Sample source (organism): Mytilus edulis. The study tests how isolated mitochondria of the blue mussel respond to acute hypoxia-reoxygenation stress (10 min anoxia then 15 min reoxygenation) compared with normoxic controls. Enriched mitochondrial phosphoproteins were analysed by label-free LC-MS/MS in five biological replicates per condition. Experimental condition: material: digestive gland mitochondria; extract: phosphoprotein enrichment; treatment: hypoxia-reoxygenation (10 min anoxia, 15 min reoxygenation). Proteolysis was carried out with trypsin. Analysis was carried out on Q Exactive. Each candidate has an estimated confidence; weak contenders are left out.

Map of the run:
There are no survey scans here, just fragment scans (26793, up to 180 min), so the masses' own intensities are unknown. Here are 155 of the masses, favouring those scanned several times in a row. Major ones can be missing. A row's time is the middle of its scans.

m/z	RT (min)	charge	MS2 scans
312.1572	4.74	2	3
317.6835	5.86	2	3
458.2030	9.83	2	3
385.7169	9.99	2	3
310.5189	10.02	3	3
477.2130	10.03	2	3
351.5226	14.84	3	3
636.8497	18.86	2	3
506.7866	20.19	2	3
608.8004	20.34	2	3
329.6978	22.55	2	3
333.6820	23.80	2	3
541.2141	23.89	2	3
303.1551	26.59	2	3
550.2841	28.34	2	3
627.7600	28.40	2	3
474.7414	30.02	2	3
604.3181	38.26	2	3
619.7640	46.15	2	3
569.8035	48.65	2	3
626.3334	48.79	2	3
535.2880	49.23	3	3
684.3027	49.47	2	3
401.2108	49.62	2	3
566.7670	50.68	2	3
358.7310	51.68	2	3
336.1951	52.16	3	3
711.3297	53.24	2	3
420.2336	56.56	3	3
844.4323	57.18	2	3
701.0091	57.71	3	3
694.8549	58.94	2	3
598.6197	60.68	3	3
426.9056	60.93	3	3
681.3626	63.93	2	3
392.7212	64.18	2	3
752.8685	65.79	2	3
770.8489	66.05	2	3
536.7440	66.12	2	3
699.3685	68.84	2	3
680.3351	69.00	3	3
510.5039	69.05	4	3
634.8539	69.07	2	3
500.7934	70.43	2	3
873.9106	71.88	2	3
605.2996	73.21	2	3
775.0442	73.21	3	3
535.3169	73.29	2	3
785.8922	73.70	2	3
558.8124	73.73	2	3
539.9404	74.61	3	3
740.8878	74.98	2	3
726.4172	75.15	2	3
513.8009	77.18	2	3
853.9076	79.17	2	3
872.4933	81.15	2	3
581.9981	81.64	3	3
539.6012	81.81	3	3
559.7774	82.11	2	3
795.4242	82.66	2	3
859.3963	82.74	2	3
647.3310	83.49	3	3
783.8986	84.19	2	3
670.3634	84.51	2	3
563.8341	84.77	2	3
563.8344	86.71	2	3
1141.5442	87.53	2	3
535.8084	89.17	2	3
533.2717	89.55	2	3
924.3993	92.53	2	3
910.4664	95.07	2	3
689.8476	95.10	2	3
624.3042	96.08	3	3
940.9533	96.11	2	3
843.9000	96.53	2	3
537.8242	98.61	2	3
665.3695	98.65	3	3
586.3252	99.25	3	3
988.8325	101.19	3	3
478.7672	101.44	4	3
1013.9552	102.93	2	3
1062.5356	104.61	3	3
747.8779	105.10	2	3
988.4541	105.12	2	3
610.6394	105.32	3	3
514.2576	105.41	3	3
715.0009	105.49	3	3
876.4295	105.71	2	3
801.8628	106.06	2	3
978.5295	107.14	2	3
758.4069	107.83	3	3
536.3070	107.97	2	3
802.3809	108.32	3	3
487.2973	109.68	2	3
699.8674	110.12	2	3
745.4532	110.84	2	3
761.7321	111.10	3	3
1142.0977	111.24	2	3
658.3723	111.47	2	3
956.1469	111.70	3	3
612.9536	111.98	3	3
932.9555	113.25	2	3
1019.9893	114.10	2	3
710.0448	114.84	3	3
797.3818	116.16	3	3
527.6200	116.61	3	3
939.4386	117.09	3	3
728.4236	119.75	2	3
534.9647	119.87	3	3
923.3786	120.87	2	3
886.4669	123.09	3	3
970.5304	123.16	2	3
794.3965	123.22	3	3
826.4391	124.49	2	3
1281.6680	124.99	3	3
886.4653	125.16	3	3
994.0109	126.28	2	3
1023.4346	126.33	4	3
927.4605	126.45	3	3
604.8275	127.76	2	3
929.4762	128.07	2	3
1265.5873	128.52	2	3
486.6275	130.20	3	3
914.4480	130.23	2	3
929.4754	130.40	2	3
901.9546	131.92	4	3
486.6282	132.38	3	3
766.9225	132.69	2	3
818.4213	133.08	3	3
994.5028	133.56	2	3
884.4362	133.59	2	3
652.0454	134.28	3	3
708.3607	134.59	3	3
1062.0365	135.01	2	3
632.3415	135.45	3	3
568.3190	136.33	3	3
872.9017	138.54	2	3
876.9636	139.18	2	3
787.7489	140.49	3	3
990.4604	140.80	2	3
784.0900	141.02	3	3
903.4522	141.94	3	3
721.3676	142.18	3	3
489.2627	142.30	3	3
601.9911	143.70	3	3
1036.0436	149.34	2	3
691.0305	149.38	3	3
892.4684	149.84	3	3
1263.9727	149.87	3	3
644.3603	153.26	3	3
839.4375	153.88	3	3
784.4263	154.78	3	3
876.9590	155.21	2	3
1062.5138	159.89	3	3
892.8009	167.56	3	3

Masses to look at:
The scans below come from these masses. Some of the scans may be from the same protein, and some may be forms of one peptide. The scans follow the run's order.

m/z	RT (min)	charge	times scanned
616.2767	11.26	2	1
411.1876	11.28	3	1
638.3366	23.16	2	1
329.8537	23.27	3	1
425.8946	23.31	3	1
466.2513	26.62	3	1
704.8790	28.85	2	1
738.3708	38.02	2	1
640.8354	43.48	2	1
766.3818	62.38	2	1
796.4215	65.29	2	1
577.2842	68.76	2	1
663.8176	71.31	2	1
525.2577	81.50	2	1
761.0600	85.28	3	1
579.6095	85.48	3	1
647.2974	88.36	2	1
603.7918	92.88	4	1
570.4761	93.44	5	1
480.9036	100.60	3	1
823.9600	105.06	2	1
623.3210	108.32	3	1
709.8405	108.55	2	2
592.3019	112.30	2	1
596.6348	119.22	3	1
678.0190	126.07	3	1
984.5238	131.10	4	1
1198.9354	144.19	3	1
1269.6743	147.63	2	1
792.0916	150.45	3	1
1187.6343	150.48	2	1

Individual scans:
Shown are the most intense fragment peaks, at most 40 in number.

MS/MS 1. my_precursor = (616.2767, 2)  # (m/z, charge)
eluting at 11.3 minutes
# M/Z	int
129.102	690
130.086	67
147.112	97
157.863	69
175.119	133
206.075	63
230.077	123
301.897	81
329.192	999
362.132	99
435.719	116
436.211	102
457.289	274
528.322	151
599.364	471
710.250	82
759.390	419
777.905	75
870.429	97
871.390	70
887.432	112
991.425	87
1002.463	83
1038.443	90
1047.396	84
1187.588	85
Peak assignments: y1 175.119, y3 329.192, y4 457.289, y5 528.322, y6 599.364, y7 759.390, y9 1002.463, b2 230.077, y8-NH3 870.429, y8-NH3²⁺ 435.719
Likeliest peptide: NDDQC[+57.0215]AAKPGR [0.99]

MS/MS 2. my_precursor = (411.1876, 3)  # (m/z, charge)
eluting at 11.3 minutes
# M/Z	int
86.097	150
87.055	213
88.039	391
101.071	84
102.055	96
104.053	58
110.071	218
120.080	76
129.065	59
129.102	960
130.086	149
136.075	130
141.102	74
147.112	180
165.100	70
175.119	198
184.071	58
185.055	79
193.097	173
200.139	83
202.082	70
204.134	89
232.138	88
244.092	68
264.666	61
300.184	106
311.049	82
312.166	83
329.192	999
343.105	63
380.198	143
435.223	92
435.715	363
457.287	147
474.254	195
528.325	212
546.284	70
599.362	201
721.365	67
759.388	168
Same neutral mass as scan 1, at another charge and at about the same time. The peaks in common include scan 1's y1, y3, y4, y5, y6 and y7.
Peak assignments: y1 175.119, y2 232.138, y3 329.192, y3²⁺ 165.100, y4 457.287, y5 528.325, y5²⁺ 264.666, y6 599.362, y6²⁺ 300.184, y7 759.388, y7²⁺ 380.198, y3-NH3 312.166, y8-NH3²⁺ 435.715, a1 87.055, a2 202.082, internal-AK 200.139, internal-DQ 244.092, Imm-D 88.039, Imm-Q 101.071
Likeliest peptide: NDDQC[+57.0215]AAKPGR [0.99]

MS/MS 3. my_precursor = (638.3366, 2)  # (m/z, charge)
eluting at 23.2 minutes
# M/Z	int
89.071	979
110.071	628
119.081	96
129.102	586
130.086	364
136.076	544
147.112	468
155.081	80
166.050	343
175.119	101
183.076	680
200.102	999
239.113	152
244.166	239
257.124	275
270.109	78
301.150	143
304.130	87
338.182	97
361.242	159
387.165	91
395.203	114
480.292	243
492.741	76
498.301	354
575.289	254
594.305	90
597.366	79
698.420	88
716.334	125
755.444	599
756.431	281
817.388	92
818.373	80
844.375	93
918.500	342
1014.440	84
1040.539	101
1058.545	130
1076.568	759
Peak assignments: y1 147.112, y3 361.242, y4 498.301, y5 597.366, y6 698.420, y7 755.444, y8 918.500, y10 1076.568, b2 200.102, b3 257.124, y1-H2O 129.102, y1-NH3 130.086, y4-H2O 480.292, y11-NH3²⁺ 594.305, b2-NH3 183.076, b3-H2O 239.113, internal-TVH 338.182, internal-GTVH 395.203, Imm-H 110.071, Imm-Y 136.076
Likeliest peptide: AQGTYGTVHTIK [0.99]

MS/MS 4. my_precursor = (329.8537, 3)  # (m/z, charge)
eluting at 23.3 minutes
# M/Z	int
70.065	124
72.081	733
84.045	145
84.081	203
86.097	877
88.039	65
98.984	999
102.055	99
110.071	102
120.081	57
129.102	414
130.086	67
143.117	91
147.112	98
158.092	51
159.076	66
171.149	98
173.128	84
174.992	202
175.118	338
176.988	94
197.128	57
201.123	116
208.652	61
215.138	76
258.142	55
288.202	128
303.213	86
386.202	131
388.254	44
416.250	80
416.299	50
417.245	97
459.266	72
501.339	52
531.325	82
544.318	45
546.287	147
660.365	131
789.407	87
Peak assignments: y1 175.118, y2 303.213, y3 416.299, y3²⁺ 208.652, y4 531.325, y5 660.365, y6 789.407, y1-NH3 158.092, y6-H2O²⁺ 386.202, a2 171.149, Imm-V 72.081, Imm-E-H2O 84.045, Imm-K-NH3 84.081, Imm-L/I 86.097, Imm-D 88.039, Imm-E 102.055
Likeliest peptide: VVEEDLKR [0.99]

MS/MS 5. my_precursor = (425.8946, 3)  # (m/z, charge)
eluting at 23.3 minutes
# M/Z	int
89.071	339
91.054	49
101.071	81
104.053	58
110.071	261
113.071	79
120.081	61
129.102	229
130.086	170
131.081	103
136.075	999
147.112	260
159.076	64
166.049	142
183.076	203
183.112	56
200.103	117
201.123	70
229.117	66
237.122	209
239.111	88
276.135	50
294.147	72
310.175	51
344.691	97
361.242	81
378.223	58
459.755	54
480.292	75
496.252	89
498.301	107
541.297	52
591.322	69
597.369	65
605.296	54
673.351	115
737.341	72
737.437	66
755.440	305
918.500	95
Same neutral mass as scan 3, at another charge and at about the same time. Shared peaks include that scan's b2, y1, y3, y4, y5, y7 and y8.
Peak assignments: y1 147.112, y3 361.242, y4 498.301, y5 597.369, y7 755.440, y7²⁺ 378.223, y8 918.500, y8²⁺ 459.755, b2 200.103, y1-H2O 129.102, y1-NH3 130.086, y4-H2O 480.292, y7-H2O 737.437, b2-NH3 183.076, b3-H2O 239.111, internal-GT-CO 131.081, internal-GT 159.076, internal-TV-H2O 183.112, internal-TV 201.123, Imm-Q 101.071, Imm-H 110.071, Imm-Y 136.075
Likeliest peptide: AQGTYGTVHTIK [0.99]

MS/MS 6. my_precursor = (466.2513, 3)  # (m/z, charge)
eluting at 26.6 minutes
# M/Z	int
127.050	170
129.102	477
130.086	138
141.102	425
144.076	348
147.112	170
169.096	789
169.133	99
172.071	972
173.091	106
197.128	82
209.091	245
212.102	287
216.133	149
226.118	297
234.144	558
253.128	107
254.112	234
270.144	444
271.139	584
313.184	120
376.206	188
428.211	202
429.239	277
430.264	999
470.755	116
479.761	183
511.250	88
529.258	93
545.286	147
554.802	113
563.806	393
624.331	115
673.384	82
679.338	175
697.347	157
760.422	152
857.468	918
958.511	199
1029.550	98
Peak assignments: y1 147.112, y2 234.144, y4 430.264, y5 545.286, y6 673.384, y7 760.422, y8 857.468, y8²⁺ 429.239, y9 958.511, y9²⁺ 479.761, y10 1029.550, y11²⁺ 563.806, y11³⁺ 376.206, b2 172.071, b3 271.139, y1-H2O 129.102, y1-NH3 130.086, y2-H2O 216.133, y9-H2O²⁺ 470.755, y11-H2O²⁺ 554.802, b3-H2O 253.128, b3-NH3 254.112, a2 144.076, internal-PA-CO 141.102, internal-PA 169.096, internal-VP-CO 169.133, internal-AT 173.091, internal-VP 197.128, internal-PAT 270.144, internal-PSK 313.184, internal-PSKD 428.211, internal-PSKDPV 624.331
Likeliest peptide: NGVPATPSKDPVSK [0.99]

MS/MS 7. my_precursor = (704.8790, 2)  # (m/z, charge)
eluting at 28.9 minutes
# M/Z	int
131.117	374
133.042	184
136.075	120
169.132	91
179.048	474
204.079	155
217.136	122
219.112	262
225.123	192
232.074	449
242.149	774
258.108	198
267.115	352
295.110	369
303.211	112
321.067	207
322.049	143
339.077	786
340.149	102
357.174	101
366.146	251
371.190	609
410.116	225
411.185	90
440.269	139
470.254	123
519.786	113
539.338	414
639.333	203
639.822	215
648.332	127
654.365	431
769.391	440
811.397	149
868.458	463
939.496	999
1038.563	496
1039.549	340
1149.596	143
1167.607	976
Peak assignments: y2 303.211, y3 440.269, y4 539.338, y5 654.365, y6 769.391, y7 868.458, y8 939.496, y9 1038.563, y9²⁺ 519.786, y10 1167.607, y11²⁺ 648.332, b2 242.149, b3 371.190, b4 470.254, y10-H2O 1149.596, y11-H2O²⁺ 639.333, y11-NH3²⁺ 639.822, b2-NH3 225.123, internal-QE 258.108, internal-QEV 357.174
Likeliest peptide: IQEVAVDDVHRK [0.99]

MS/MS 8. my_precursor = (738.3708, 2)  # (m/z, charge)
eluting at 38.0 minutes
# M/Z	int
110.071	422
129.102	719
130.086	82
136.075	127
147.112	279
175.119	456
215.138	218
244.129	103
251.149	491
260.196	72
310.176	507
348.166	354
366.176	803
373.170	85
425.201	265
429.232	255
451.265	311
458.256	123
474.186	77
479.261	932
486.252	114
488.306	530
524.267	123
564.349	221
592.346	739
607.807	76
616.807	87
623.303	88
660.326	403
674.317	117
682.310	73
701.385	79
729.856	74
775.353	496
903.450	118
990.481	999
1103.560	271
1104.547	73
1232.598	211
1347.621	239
Peak assignments: y1 175.119, y5 660.326, y6 775.353, y7 903.450, y8 990.481, y9 1103.560, y10 1232.598, y10²⁺ 616.807, y11 1347.621, y11²⁺ 674.317, b2 244.129, b3 373.170, b4 486.252, b6 701.385, y10-H2O²⁺ 607.807, a4 458.256, precursor-NH3²⁺ 729.856
Likeliest peptide: KDEISKDLEQDR [0.99]

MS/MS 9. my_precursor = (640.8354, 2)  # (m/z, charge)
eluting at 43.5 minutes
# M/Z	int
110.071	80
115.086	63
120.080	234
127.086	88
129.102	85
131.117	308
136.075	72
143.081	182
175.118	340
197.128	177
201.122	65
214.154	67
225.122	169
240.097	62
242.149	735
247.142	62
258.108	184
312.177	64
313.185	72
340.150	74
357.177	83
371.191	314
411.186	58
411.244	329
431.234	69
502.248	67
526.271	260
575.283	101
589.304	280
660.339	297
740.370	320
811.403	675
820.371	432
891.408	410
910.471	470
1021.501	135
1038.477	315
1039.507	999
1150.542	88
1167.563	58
Compared with scan 7, this peptide measures about 128.09 Da lighter. Shared peaks include that scan's b2 and b3. Shifted by that mass: that scan's y2 to 175.118 (y1 here), y3 to 312.177 (y2 here), y4 to 411.244 (y3 here), y5 to 526.271 (y4 here), y7 to 740.370 (y6 here).
Peak assignments: y1 175.118, y2 312.177, y3 411.244, y4 526.271, y6 740.370, y7 811.403, y8 910.471, y9 1039.507, y10 1167.563, b2 242.149, b3 371.191, y9-H2O 1021.501, y10-NH3 1150.542, y10-H2O²⁺ 575.283, b2-NH3 225.122, a2 214.154, internal-QE-H2O 240.097, internal-QE 258.108, internal-QEV 357.177, Imm-H 110.071
Likeliest peptide: IQEVAVDDVHR [0.99]

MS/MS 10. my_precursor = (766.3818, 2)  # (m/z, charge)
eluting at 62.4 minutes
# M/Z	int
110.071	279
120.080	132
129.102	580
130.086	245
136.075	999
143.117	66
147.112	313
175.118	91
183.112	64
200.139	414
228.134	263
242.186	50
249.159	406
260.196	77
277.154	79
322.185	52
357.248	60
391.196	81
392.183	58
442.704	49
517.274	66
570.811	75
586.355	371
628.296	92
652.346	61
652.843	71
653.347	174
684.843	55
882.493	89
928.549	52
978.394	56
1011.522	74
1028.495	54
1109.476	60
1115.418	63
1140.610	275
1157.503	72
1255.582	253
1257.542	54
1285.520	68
Peak assignments: y1 147.112, y2 260.196, y5 653.347, y7 882.493, y8 1011.522, y10 1255.582, y10²⁺ 628.296, y11²⁺ 684.843, b2 277.154, b3 392.183, b9 1109.476, y1-H2O 129.102, y1-NH3 130.086, y2-H2O 242.186, a2 249.159, Imm-Y 136.075
Likeliest peptide: YLDEETKETYLK [0.99]

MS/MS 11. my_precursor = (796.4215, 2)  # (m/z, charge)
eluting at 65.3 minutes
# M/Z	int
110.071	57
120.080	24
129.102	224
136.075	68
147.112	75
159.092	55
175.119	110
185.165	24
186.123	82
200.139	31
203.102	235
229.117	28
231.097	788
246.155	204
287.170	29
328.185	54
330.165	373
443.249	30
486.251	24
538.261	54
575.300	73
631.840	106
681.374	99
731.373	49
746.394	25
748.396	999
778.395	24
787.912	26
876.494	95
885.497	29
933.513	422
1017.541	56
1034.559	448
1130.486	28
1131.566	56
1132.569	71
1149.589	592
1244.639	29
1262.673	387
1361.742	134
Peak assignments: y1 175.119, y2 246.155, y4 538.261, y6 748.396, y7 876.494, y8 933.513, y9 1034.559, y10 1149.589, y10²⁺ 575.300, y11 1262.673, y11²⁺ 631.840, y12 1361.742, y12²⁺ 681.374, b2 231.097, b3 330.165, b4 443.249, y6-NH3 731.373, y9-NH3 1017.541, y10-NH3 1132.569, a2 203.102, precursor-NH3²⁺ 787.912, internal-GK 186.123, internal-EV 229.117, internal-TGK 287.170, internal-VLD 328.185, Imm-Y 136.075
Likeliest peptide: TEVLDTGKPIYEAR [0.99]

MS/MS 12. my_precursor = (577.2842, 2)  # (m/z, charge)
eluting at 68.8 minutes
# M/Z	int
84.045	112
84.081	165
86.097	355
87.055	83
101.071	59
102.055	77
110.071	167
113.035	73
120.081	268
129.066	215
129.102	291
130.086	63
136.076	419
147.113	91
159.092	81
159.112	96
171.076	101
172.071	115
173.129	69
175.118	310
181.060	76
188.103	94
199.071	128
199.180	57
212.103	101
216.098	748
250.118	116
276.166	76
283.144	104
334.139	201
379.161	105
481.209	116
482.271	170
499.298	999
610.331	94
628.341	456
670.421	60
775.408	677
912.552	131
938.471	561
Peak assignments: y1 175.118, y4 499.298, y5 628.341, y6 775.408, y7 938.471, b2 216.098, b3 379.161, y4-NH3 482.271, y5-H2O 610.331, b2-NH3 199.071, a2 188.103, internal-PN 212.103, Imm-E-H2O 84.045, Imm-L/I 86.097, Imm-N 87.055, Imm-E 102.055, Imm-F 120.081, Imm-Y 136.076
Likeliest peptide: TNYFEPNIR [0.99]

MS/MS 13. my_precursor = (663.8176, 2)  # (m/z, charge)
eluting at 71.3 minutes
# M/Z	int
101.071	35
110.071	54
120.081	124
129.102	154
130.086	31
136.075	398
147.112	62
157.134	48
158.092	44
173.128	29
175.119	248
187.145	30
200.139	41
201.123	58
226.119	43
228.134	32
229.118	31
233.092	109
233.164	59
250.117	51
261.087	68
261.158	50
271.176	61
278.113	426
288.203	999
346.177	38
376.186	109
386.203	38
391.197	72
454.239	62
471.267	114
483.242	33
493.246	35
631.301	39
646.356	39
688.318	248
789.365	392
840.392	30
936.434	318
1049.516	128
Peak assignments: y1 175.119, y4 471.267, y5 631.301, y6 688.318, y7 789.365, y8 936.434, y9 1049.516, b2 278.113, b3 391.197, y1-NH3 158.092, y4-NH3 454.239, b2-NH3 261.087, a2 250.117, internal-NL-CO 200.139, internal-PQ 226.119, internal-NL 228.134, internal-LF-CO 233.164, internal-LF 261.158, Imm-Q 101.071, Imm-F 120.081, Imm-Y 136.075
Likeliest peptide: YNLFTGC[+57.0215]PQAR [0.99]

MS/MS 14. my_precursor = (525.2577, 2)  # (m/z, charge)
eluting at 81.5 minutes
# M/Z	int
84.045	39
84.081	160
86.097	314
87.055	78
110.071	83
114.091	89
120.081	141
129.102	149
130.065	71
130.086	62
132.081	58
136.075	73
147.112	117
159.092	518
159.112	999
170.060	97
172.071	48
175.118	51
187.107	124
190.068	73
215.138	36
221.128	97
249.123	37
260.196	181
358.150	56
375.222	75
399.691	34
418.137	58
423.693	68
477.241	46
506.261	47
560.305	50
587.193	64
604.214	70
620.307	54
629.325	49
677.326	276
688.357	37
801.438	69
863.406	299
Peak assignments: y1 147.112, y2 260.196, y3 375.222, y4 506.261, y5 620.307, y6 677.326, y7 863.406, b2 187.107, y1-H2O 129.102, y1-NH3 130.086, y7-NH3²⁺ 423.693, a2 159.112, internal-GN 172.071, internal-WGN 358.150, internal-GNMD 418.137, Imm-K-NH3 84.081, Imm-L/I 86.097, Imm-N 87.055, Imm-W 159.092
Likeliest peptide: SVWGNMDLK [0.99]

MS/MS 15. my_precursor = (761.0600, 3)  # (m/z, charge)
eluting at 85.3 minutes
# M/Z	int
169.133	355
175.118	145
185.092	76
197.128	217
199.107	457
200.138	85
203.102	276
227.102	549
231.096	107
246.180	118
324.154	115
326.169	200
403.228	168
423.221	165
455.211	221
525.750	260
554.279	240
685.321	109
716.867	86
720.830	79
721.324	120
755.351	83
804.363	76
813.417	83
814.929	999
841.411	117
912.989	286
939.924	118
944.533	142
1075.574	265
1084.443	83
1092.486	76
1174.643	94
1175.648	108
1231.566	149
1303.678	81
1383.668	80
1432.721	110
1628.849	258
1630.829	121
Peak assignments: y2 246.180, y9 944.533, y10 1075.574, y11 1174.643, y12 1303.678, y13 1432.721, y13²⁺ 716.867, y15 1628.849, y15²⁺ 814.929, y17²⁺ 912.989, b2 231.096, a2 203.102, internal-PEP 324.154, internal-EPV 326.169, internal-PEPV 423.221, internal-PVEE 455.211, internal-PVEEV 554.279, internal-PVEEVM 685.321, y11 isotope 1175.648
Likeliest peptide: TEPEPVPVEEVMKPSVASEVK [0.90]

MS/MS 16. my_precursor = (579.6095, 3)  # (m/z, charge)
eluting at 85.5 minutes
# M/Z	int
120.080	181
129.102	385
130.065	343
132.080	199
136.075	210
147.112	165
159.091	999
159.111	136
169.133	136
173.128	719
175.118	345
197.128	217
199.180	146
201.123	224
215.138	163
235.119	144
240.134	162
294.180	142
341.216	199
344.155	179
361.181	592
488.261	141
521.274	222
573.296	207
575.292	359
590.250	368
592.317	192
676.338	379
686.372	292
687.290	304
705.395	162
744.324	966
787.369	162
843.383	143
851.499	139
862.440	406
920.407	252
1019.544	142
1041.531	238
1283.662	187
Peak assignments: none
Likeliest peptide: no peptide assigned

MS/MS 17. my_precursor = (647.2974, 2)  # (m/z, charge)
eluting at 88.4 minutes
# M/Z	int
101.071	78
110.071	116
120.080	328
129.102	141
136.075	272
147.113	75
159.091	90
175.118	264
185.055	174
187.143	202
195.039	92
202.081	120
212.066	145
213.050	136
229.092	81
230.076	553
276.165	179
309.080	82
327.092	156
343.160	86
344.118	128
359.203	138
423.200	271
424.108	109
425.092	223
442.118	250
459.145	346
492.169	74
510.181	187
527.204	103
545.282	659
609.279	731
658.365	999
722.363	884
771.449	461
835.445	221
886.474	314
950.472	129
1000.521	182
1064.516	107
Peak assignments: y1 175.118, y2 276.165, y3 423.200, y4 609.279, y5 722.363, y6 835.445, y7 950.472, y8 1064.516, b2 230.076, b3 344.118, b4 459.145, y3-CH4SO 359.203, y4-CH4SO 545.282, y5-CH4SO 658.365, y6-CH4SO 771.449, y7-CH4SO 886.474, y8-CH4SO 1000.521, b2-H2O 212.066, b2-NH3 213.050, b3-NH3 327.092, b4-NH3 442.118, a2 202.081, internal-NN 229.092, internal-NDI 343.160, Imm-W 159.091
Likeliest peptide: DNNDILWM[+15.9949]TR [0.99]

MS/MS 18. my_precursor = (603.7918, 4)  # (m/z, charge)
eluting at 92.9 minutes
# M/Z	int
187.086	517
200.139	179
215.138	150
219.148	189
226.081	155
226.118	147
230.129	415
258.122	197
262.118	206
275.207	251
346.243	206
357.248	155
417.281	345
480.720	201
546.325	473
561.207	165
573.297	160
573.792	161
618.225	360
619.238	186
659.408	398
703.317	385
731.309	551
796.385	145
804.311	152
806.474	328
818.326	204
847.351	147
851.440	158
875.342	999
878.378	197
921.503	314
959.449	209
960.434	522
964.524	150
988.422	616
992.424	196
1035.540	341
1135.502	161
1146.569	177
Peak assignments: y2 275.207, y3 346.243, y4 417.281, y5 546.325, y6 659.408, y7 806.474, y8 921.503, y9 1035.540, b2 258.122, b6 818.326, b7 875.342, b8 988.422, b9 1135.502, y10-NH3 1146.569, y10-H2O²⁺ 573.297, y10-NH3²⁺ 573.792, a2 230.129, a7 847.351, a8 960.434, internal-AK 200.139, internal-FN 262.118, internal-C[+57.0215]RDE 561.207
Likeliest peptide: AWC[+57.0215]RDEGIFNQNDFLEAAKK [0.99]

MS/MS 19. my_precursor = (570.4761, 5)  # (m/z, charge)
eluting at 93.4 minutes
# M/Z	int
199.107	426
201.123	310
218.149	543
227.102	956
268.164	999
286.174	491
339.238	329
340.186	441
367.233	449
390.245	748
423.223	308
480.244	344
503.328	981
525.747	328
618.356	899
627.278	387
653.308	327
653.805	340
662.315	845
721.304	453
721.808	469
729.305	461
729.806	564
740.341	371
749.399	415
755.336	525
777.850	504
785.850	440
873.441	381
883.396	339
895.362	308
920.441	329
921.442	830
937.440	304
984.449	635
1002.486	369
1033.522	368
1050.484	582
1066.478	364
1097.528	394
Peak assignments: y3 390.245, y4 503.328, y5 618.356, y6 749.399, y8 921.442, y9 1050.484, y9²⁺ 525.747, b2 201.123, b14²⁺ 785.850
Likeliest peptide: ISNTLM[+15.9949]HVFHSDGDLIEGDMDLSKR via the M+2 peak [0.85] / something else [0.15]

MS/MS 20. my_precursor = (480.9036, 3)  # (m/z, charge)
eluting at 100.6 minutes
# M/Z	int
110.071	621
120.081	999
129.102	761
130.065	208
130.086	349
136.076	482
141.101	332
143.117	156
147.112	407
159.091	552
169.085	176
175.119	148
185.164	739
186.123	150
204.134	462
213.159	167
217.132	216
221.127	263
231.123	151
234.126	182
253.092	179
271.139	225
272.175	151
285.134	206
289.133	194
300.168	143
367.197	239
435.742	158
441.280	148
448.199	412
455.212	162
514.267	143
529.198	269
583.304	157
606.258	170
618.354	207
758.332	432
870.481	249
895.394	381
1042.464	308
Peak assignments: y1 147.112, y2 204.134, y3 367.197, y4 514.267, y6 758.332, y7 895.394, y7²⁺ 448.199, y8 1042.464, b2 213.159, y1-H2O 129.102, y1-NH3 130.086, y2-H2O 186.123, y9-NH3²⁺ 606.258, b7-H2O²⁺ 455.212, a2 185.164, internal-HD 253.092, internal-LW-CO 272.175, internal-FH 285.134, internal-LW 300.168, Imm-H 110.071, Imm-F 120.081, Imm-Y 136.076, Imm-W 159.091
Likeliest peptide: VLWFHDEFYGK [0.99]

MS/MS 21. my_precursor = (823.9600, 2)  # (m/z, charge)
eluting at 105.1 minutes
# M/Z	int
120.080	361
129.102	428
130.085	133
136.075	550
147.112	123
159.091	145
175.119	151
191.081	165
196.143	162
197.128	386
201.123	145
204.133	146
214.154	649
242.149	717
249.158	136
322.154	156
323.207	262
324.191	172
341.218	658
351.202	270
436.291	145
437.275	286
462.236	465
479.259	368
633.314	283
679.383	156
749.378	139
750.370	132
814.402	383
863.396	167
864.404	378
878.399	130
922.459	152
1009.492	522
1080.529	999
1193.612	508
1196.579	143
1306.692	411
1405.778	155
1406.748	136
Peak assignments: y1 147.112, y2 204.133, y3 351.202, y4 479.259, y8 922.459, y9 1009.492, y10 1080.529, y11 1193.612, y12 1306.692, y13 1405.778, b2 242.149, b3 341.218, y1-H2O 129.102, y1-NH3 130.085, y4-NH3 462.236, b3-H2O 323.207, b3-NH3 324.191, b4-H2O 436.291, b4-NH3 437.275, a2 214.154, internal-SI 201.123, Imm-F 120.080
Likeliest peptide: QLVLLASNESIQFGK [0.99]

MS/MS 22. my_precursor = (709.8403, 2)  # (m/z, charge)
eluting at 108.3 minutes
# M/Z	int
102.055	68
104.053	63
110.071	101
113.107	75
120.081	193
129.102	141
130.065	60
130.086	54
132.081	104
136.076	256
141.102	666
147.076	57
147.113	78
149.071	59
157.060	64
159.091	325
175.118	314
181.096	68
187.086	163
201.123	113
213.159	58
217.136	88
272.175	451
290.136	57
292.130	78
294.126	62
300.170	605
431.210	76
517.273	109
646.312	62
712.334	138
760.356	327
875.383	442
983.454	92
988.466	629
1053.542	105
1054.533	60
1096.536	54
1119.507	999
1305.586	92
Peak assignments: y1 175.118, y4 517.273, y5 646.312, y6 760.356, y7 875.383, y8 988.466, y9 1119.507, y10 1305.586, b2 300.170, b3 431.210, a2 272.175, Imm-E 102.055, Imm-M 104.053, Imm-W 159.091
Likeliest peptide: IWMLDNENLDR [0.99]

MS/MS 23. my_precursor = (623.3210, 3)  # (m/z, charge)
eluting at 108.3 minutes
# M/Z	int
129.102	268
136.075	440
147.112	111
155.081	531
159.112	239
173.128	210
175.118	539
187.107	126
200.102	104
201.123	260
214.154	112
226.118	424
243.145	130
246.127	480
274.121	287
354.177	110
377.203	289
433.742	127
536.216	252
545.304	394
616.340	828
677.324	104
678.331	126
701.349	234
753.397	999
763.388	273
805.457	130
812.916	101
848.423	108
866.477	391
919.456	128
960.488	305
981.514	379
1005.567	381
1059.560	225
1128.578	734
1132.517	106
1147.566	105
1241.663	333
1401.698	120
Peak assignments: y1 175.118, y4 545.304, y5 616.340, y6 753.397, y6²⁺ 377.203, y7 866.477, y7²⁺ 433.742, y8 981.514, y9 1128.578, y10 1241.663, y11 1401.698, y11²⁺ 701.349, b2 155.081, b3 226.118, b4 354.177, y13-H2O²⁺ 812.916, internal-AQ 200.102, internal-IC[+57.0215]-CO 246.127, internal-IC[+57.0215] 274.121, internal-C[+57.0215]IFD 536.216
Likeliest peptide: GPAQIC[+57.0215]IFDIHALQER [0.99]

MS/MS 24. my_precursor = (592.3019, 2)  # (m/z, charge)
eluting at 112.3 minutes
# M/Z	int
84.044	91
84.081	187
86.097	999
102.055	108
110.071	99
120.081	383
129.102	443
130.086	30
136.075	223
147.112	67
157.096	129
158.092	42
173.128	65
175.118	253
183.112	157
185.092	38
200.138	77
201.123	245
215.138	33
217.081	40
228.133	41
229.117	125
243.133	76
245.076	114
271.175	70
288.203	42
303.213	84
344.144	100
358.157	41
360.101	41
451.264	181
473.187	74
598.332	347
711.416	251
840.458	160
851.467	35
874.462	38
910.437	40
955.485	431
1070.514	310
Peak assignments: y1 175.118, y2 288.203, y3 451.264, y4 598.332, y5 711.416, y6 840.458, y7 955.485, y8 1070.514, b2 229.117, b3 344.144, b4 473.187, y1-NH3 158.092, y2-NH3 271.175, a2 201.123, internal-EL-CO 215.138, internal-DE-CO 217.081, internal-EL 243.133, internal-DE 245.076, internal-DEL 358.157, internal-DDE 360.101, Imm-E-H2O 84.044, Imm-L/I 86.097, Imm-E 102.055, Imm-F 120.081, Imm-Y 136.075
Likeliest peptide: LDDELFYLR [0.99]

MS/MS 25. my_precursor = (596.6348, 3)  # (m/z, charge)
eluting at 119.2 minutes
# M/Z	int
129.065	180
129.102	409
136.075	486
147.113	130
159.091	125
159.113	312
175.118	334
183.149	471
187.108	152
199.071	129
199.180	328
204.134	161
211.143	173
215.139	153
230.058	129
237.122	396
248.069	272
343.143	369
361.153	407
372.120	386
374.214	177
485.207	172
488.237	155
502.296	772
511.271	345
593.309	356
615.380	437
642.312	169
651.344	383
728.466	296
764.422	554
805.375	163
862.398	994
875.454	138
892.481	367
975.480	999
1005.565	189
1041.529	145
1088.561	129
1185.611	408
Peak assignments: y1 175.118, y3 374.214, y4 511.271, y5 642.312, y6 805.375, y7 862.398, y8 975.480, y8²⁺ 488.237, y9 1088.561, y10 1185.611, y10²⁺ 593.309, b2 248.069, b3 361.153, b2-H2O 230.058, b3-H2O 343.143, internal-PI-CO 183.149, internal-PI 211.143, Imm-Y 136.075
Likeliest peptide: C[+57.0215]SLLEPILGYMHAQR [0.99]

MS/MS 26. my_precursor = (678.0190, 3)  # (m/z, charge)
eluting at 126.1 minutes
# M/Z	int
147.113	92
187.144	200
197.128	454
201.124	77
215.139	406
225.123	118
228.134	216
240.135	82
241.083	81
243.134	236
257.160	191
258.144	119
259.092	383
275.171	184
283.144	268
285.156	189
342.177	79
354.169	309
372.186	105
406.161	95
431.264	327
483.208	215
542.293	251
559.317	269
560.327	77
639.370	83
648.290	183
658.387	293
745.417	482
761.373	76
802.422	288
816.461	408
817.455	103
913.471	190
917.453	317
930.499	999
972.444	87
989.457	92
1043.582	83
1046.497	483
Peak assignments: y1 147.113, y2 275.171, y4 431.264, y5 559.317, y6 658.387, y7 745.417, y8 816.461, y9 930.499, y10 1043.582, b2 243.134, b5 648.290, b6 761.373, b8 989.457, y2-H2O 257.160, y2-NH3 258.144, y5-NH3 542.293, y9-NH3 913.471, b2-H2O 225.123, b3-H2O 354.169, b4-H2O 483.208, a2 215.139, internal-LN 228.134, internal-EE-H2O 241.083, internal-EE 259.092, internal-VQG 285.156, internal-LNN 342.177, internal-NASV 372.186, internal-EEF 406.161
Likeliest peptide: EIEEFLNNINASVQGVQK [0.99]

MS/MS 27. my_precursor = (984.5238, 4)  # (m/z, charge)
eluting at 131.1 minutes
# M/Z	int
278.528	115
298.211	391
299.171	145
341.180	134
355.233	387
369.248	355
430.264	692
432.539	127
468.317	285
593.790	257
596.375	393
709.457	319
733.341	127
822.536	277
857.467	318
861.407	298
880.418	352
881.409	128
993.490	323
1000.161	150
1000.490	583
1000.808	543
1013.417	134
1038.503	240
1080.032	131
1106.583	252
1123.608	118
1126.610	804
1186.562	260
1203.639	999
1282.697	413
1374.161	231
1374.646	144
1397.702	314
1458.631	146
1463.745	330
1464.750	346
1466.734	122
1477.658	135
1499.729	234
Peak assignments: y4 430.264, y8 857.467, y11 1126.610, y13 1282.697, y29²⁺ 1499.729, b3 298.211, b4 369.248, b5 468.317, b6 596.375, b7 709.457, b8 822.536, internal-AVQ 299.171, internal-KDP 341.180, internal-QIL 355.233
Likeliest peptide: ALLAVQILLPGVSSSYYGDEIAM[+15.9949]KN[+0.9840]GVPATPSKDPVSK via the M+2 peak [0.85] / something else [0.15]

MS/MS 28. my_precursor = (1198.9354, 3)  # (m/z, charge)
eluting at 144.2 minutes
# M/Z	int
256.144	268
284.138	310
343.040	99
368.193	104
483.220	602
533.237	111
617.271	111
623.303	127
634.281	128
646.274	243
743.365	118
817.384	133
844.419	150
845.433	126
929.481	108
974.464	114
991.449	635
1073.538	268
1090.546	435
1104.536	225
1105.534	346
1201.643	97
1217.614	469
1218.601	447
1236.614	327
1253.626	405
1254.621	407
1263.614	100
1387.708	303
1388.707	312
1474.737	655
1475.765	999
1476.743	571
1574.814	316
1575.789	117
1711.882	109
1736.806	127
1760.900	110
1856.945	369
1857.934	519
Peak assignments: y5 623.303, y7 817.384, y9 991.449, y10 1104.536, y11 1217.614, y13 1387.708, y14 1474.737, y17 1856.945, b5 533.237, b6 634.281, b8 844.419, b10 1090.546, b11 1253.626, b9-NH3 974.464, b10-NH3 1073.538, b11-NH3 1236.614, b28-NH3²⁺ 1476.743, internal-PW-CO 256.144, internal-PW 284.138, internal-PAAQ 368.193, internal-PAAQD 483.220, y10 isotope 1105.534, b11 isotope 1254.621, y13 isotope 1388.707, y17 isotope 1857.934
Likeliest peptide: TPYGNTPIFVYPAAQDPWVSGILISSGHFEAEK via the M+3 peak [0.90]

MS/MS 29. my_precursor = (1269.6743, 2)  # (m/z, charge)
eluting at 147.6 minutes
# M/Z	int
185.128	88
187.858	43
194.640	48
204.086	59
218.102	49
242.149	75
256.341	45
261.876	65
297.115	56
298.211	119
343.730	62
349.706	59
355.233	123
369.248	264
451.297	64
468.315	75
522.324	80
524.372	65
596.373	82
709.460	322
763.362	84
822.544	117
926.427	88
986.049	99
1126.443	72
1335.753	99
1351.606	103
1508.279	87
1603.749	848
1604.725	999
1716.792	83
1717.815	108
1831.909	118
Peak assignments: y7 763.362, y8 926.427, y15 1603.749, y16 1716.792, b2 185.128, b3 298.211, b4 369.248, b5 468.315, b6 596.373, b7 709.460, b8 822.544, internal-QI 242.149, internal-QIL 355.233
Likeliest peptide: ALLAVQILLPGVSSSYYGDEIAMK [0.90]

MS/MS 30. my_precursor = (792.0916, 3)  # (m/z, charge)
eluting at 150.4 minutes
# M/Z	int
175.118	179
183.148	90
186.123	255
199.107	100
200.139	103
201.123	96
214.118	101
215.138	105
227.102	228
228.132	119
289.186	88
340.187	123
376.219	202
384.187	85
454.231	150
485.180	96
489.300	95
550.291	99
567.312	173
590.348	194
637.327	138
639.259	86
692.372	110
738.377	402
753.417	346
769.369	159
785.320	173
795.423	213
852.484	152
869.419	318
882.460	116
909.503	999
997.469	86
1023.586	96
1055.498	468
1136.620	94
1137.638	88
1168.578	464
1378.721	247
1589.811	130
Peak assignments: y3 289.186, y4 376.219, y5 489.300, y6 590.348, y7 753.417, y8 852.484, y9 909.503, y11 1136.620, b7 769.369, b8 882.460, b9 997.469, y2-H2O 200.139, y2-NH3 201.123, y15-NH3²⁺ 738.377, b6-NH3 639.259, internal-PE-CO 199.107, internal-TL 215.138, internal-PE 227.102, internal-LN 228.132, internal-PEL 340.187, internal-PELN 454.231, internal-PELNL 567.312
Likeliest peptide: SDPELNLIDIGANIGVYTLSAAK [0.99]

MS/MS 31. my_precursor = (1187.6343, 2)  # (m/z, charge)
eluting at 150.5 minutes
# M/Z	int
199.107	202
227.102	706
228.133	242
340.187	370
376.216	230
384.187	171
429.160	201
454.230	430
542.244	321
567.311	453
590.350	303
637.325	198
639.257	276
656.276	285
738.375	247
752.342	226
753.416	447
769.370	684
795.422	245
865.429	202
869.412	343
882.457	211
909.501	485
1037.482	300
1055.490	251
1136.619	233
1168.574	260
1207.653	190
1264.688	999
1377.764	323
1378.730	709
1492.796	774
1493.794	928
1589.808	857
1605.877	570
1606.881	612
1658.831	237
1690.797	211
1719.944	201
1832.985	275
Same neutral mass as scan 30, at another charge and at about the same time. Recurring here: that scan's b7, b8, y4, y6, y7, y9 and y11.
Peak assignments: y4 376.216, y6 590.350, y7 753.416, y9 909.501, y11 1136.619, y12 1207.653, y13 1264.688, y14 1377.764, y15 1492.796, y16 1605.877, y18 1832.985, b4 429.160, b5 542.244, b6 656.276, b7 769.370, b8 882.457, b6-NH3 639.257, b7-NH3 752.342, b8-NH3 865.429, internal-PE-CO 199.107, internal-PE 227.102, internal-LN 228.133, internal-PEL 340.187, internal-PELN 454.230, internal-PELNL 567.311, y15 isotope 1493.794, y16 isotope 1606.881
Likeliest peptide: SDPELNLIDIGANIGVYTLSAAK [0.99]

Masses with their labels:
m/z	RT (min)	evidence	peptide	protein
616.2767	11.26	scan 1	NDDQC[+57.0215]AAKPGR	Otopetrin-2 (A0A8S3VJZ8)
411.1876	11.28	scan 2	NDDQC[+57.0215]AAKPGR	Otopetrin-2 (A0A8S3VJZ8)
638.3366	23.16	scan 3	AQGTYGTVHTIK	Methyltransferase FkbM domain-containing protein (A0A8S3URS7)
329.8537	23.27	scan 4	VVEEDLKR	T-complex protein 1 subunit eta (A0A8S3SY81)
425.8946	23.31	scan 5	AQGTYGTVHTIK	Methyltransferase FkbM domain-containing protein (A0A8S3URS7)
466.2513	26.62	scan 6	NGVPATPSKDPVSK	SLC3A1 (A0A8S3TWK2)
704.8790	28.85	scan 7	IQEVAVDDVHRK	SLC3A1 (A0A8S3TWK2)
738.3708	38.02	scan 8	KDEISKDLEQDR	SLC30A9 (A0A8S3SGS2)
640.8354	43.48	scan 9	IQEVAVDDVHR	SLC3A1 (A0A8S3TWK2)
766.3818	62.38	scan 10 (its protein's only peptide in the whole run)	YLDEETKETYLK	Uncharacterized protein (A0A8S3Q624) (rests on one peptide)
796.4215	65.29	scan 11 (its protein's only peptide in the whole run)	TEVLDTGKPIYEAR	ALDH9A1 (A0A8S3TJM8) (rests on one peptide)
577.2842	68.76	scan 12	TNYFEPNIR	Otopetrin-2 (A0A8S3VJZ8)
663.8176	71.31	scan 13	YNLFTGC[+57.0215]PQAR	T-complex protein 1 subunit eta (A0A8S3SY81)
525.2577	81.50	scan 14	SVWGNMDLK	Glutathione S-transferase kappa (A0A8S3UEG8)
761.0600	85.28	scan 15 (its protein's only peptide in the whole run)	TEPEPVPVEEVMKPSVASEVK	Uncharacterized protein (A0A8S3U042) (rests on one peptide)
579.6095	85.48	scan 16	unknown	-
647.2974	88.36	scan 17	DNNDILWM[+15.9949]TR	SLC3A1 (A0A8S3TWK2)
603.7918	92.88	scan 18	AWC[+57.0215]RDEGIFNQNDFLEAAKK	Glutathione S-transferase kappa (A0A8S3UEG8)
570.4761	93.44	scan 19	ISNTLM[+15.9949]HVFHSDGDLIEGDMDLSKR via the M+2 peak	SLC3A1 (A0A8S3TWK2)
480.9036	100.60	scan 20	VLWFHDEFYGK	Otopetrin-2 (A0A8S3VJZ8)
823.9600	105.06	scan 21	QLVLLASNESIQFGK	SLC3A1 (A0A8S3TWK2)
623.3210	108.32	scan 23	GPAQIC[+57.0215]IFDIHALQER	Ribose-phosphate pyrophosphokinase 3, chloroplastic,Ribose-phosphate pyrophosphokinase 4,Ribose-phosphate pyrophosphokinase 3, mitochondrial (A0A8S3STC7)
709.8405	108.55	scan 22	IWMLDNENLDR	SLC3A1 (A0A8S3TWK2)
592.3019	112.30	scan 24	LDDELFYLR	Large ribosomal subunit protein bL19m (A0A8S3QL13)
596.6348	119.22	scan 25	C[+57.0215]SLLEPILGYMHAQR	APPL1 (A0A8S3QWJ6)
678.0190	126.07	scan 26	EIEEFLNNINASVQGVQK	APPL1 (A0A8S3QWJ6)
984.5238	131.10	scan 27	ALLAVQILLPGVSSSYYGDEIAM[+15.9949]KN[+0.9840]GVPATPSKDPVSK via the M+2 peak	SLC3A1 (A0A8S3TWK2)
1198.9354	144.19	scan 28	TPYGNTPIFVYPAAQDPWVSGILISSGHFEAEK via the M+3 peak	Methyltransferase FkbM domain-containing protein (A0A8S3URS7)
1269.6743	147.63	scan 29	ALLAVQILLPGVSSSYYGDEIAMK	SLC3A1 (A0A8S3TWK2)
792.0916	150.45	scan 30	SDPELNLIDIGANIGVYTLSAAK	Methyltransferase FkbM domain-containing protein (A0A8S3URS7)
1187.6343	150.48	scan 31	SDPELNLIDIGANIGVYTLSAAK	Methyltransferase FkbM domain-containing protein (A0A8S3URS7)

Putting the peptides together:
- Scans 1, 2, 12 and 20: 3 peptides of Otopetrin-2 (MEDL_66828, A0A8S3VJZ8). These scans cover residues 118-126, 518-528 and 554-564 of its 603 residues.
- Scans 3, 5, 28, 30 and 31: 3 peptides of Methyltransferase FkbM domain-containing protein (MEDL_57138, A0A8S3URS7). These scans cover residues 89-121, 131-153 and 227-238 of its 338 residues.
- Scans 4 and 13: 2 peptides of T-complex protein 1 subunit eta (MEDL_37744, A0A8S3SY81). These scans cover residues 313-320 and 357-367 of its 542 residues.
- Scans 6, 7, 9, 17, 19, 21, 22, 27 and 29: 9 peptides of SLC3A1 (MEDL_48134, A0A8S3TWK2). These scans cover residues 446-468, 480-517, 580-594, 602-611 and 639-663 of its 678 residues.
- Scans 14 and 18: 2 peptides of Glutathione S-transferase kappa (MEDL_56366, A0A8S3UEG8). These scans cover residues 32-40 and 134-153 of its 235 residues.
- Scans 25 and 26: 2 peptides of APPL1 (MEDL_13480, A0A8S3QWJ6). These scans cover residues 194-208 and 222-239 of its 484 residues.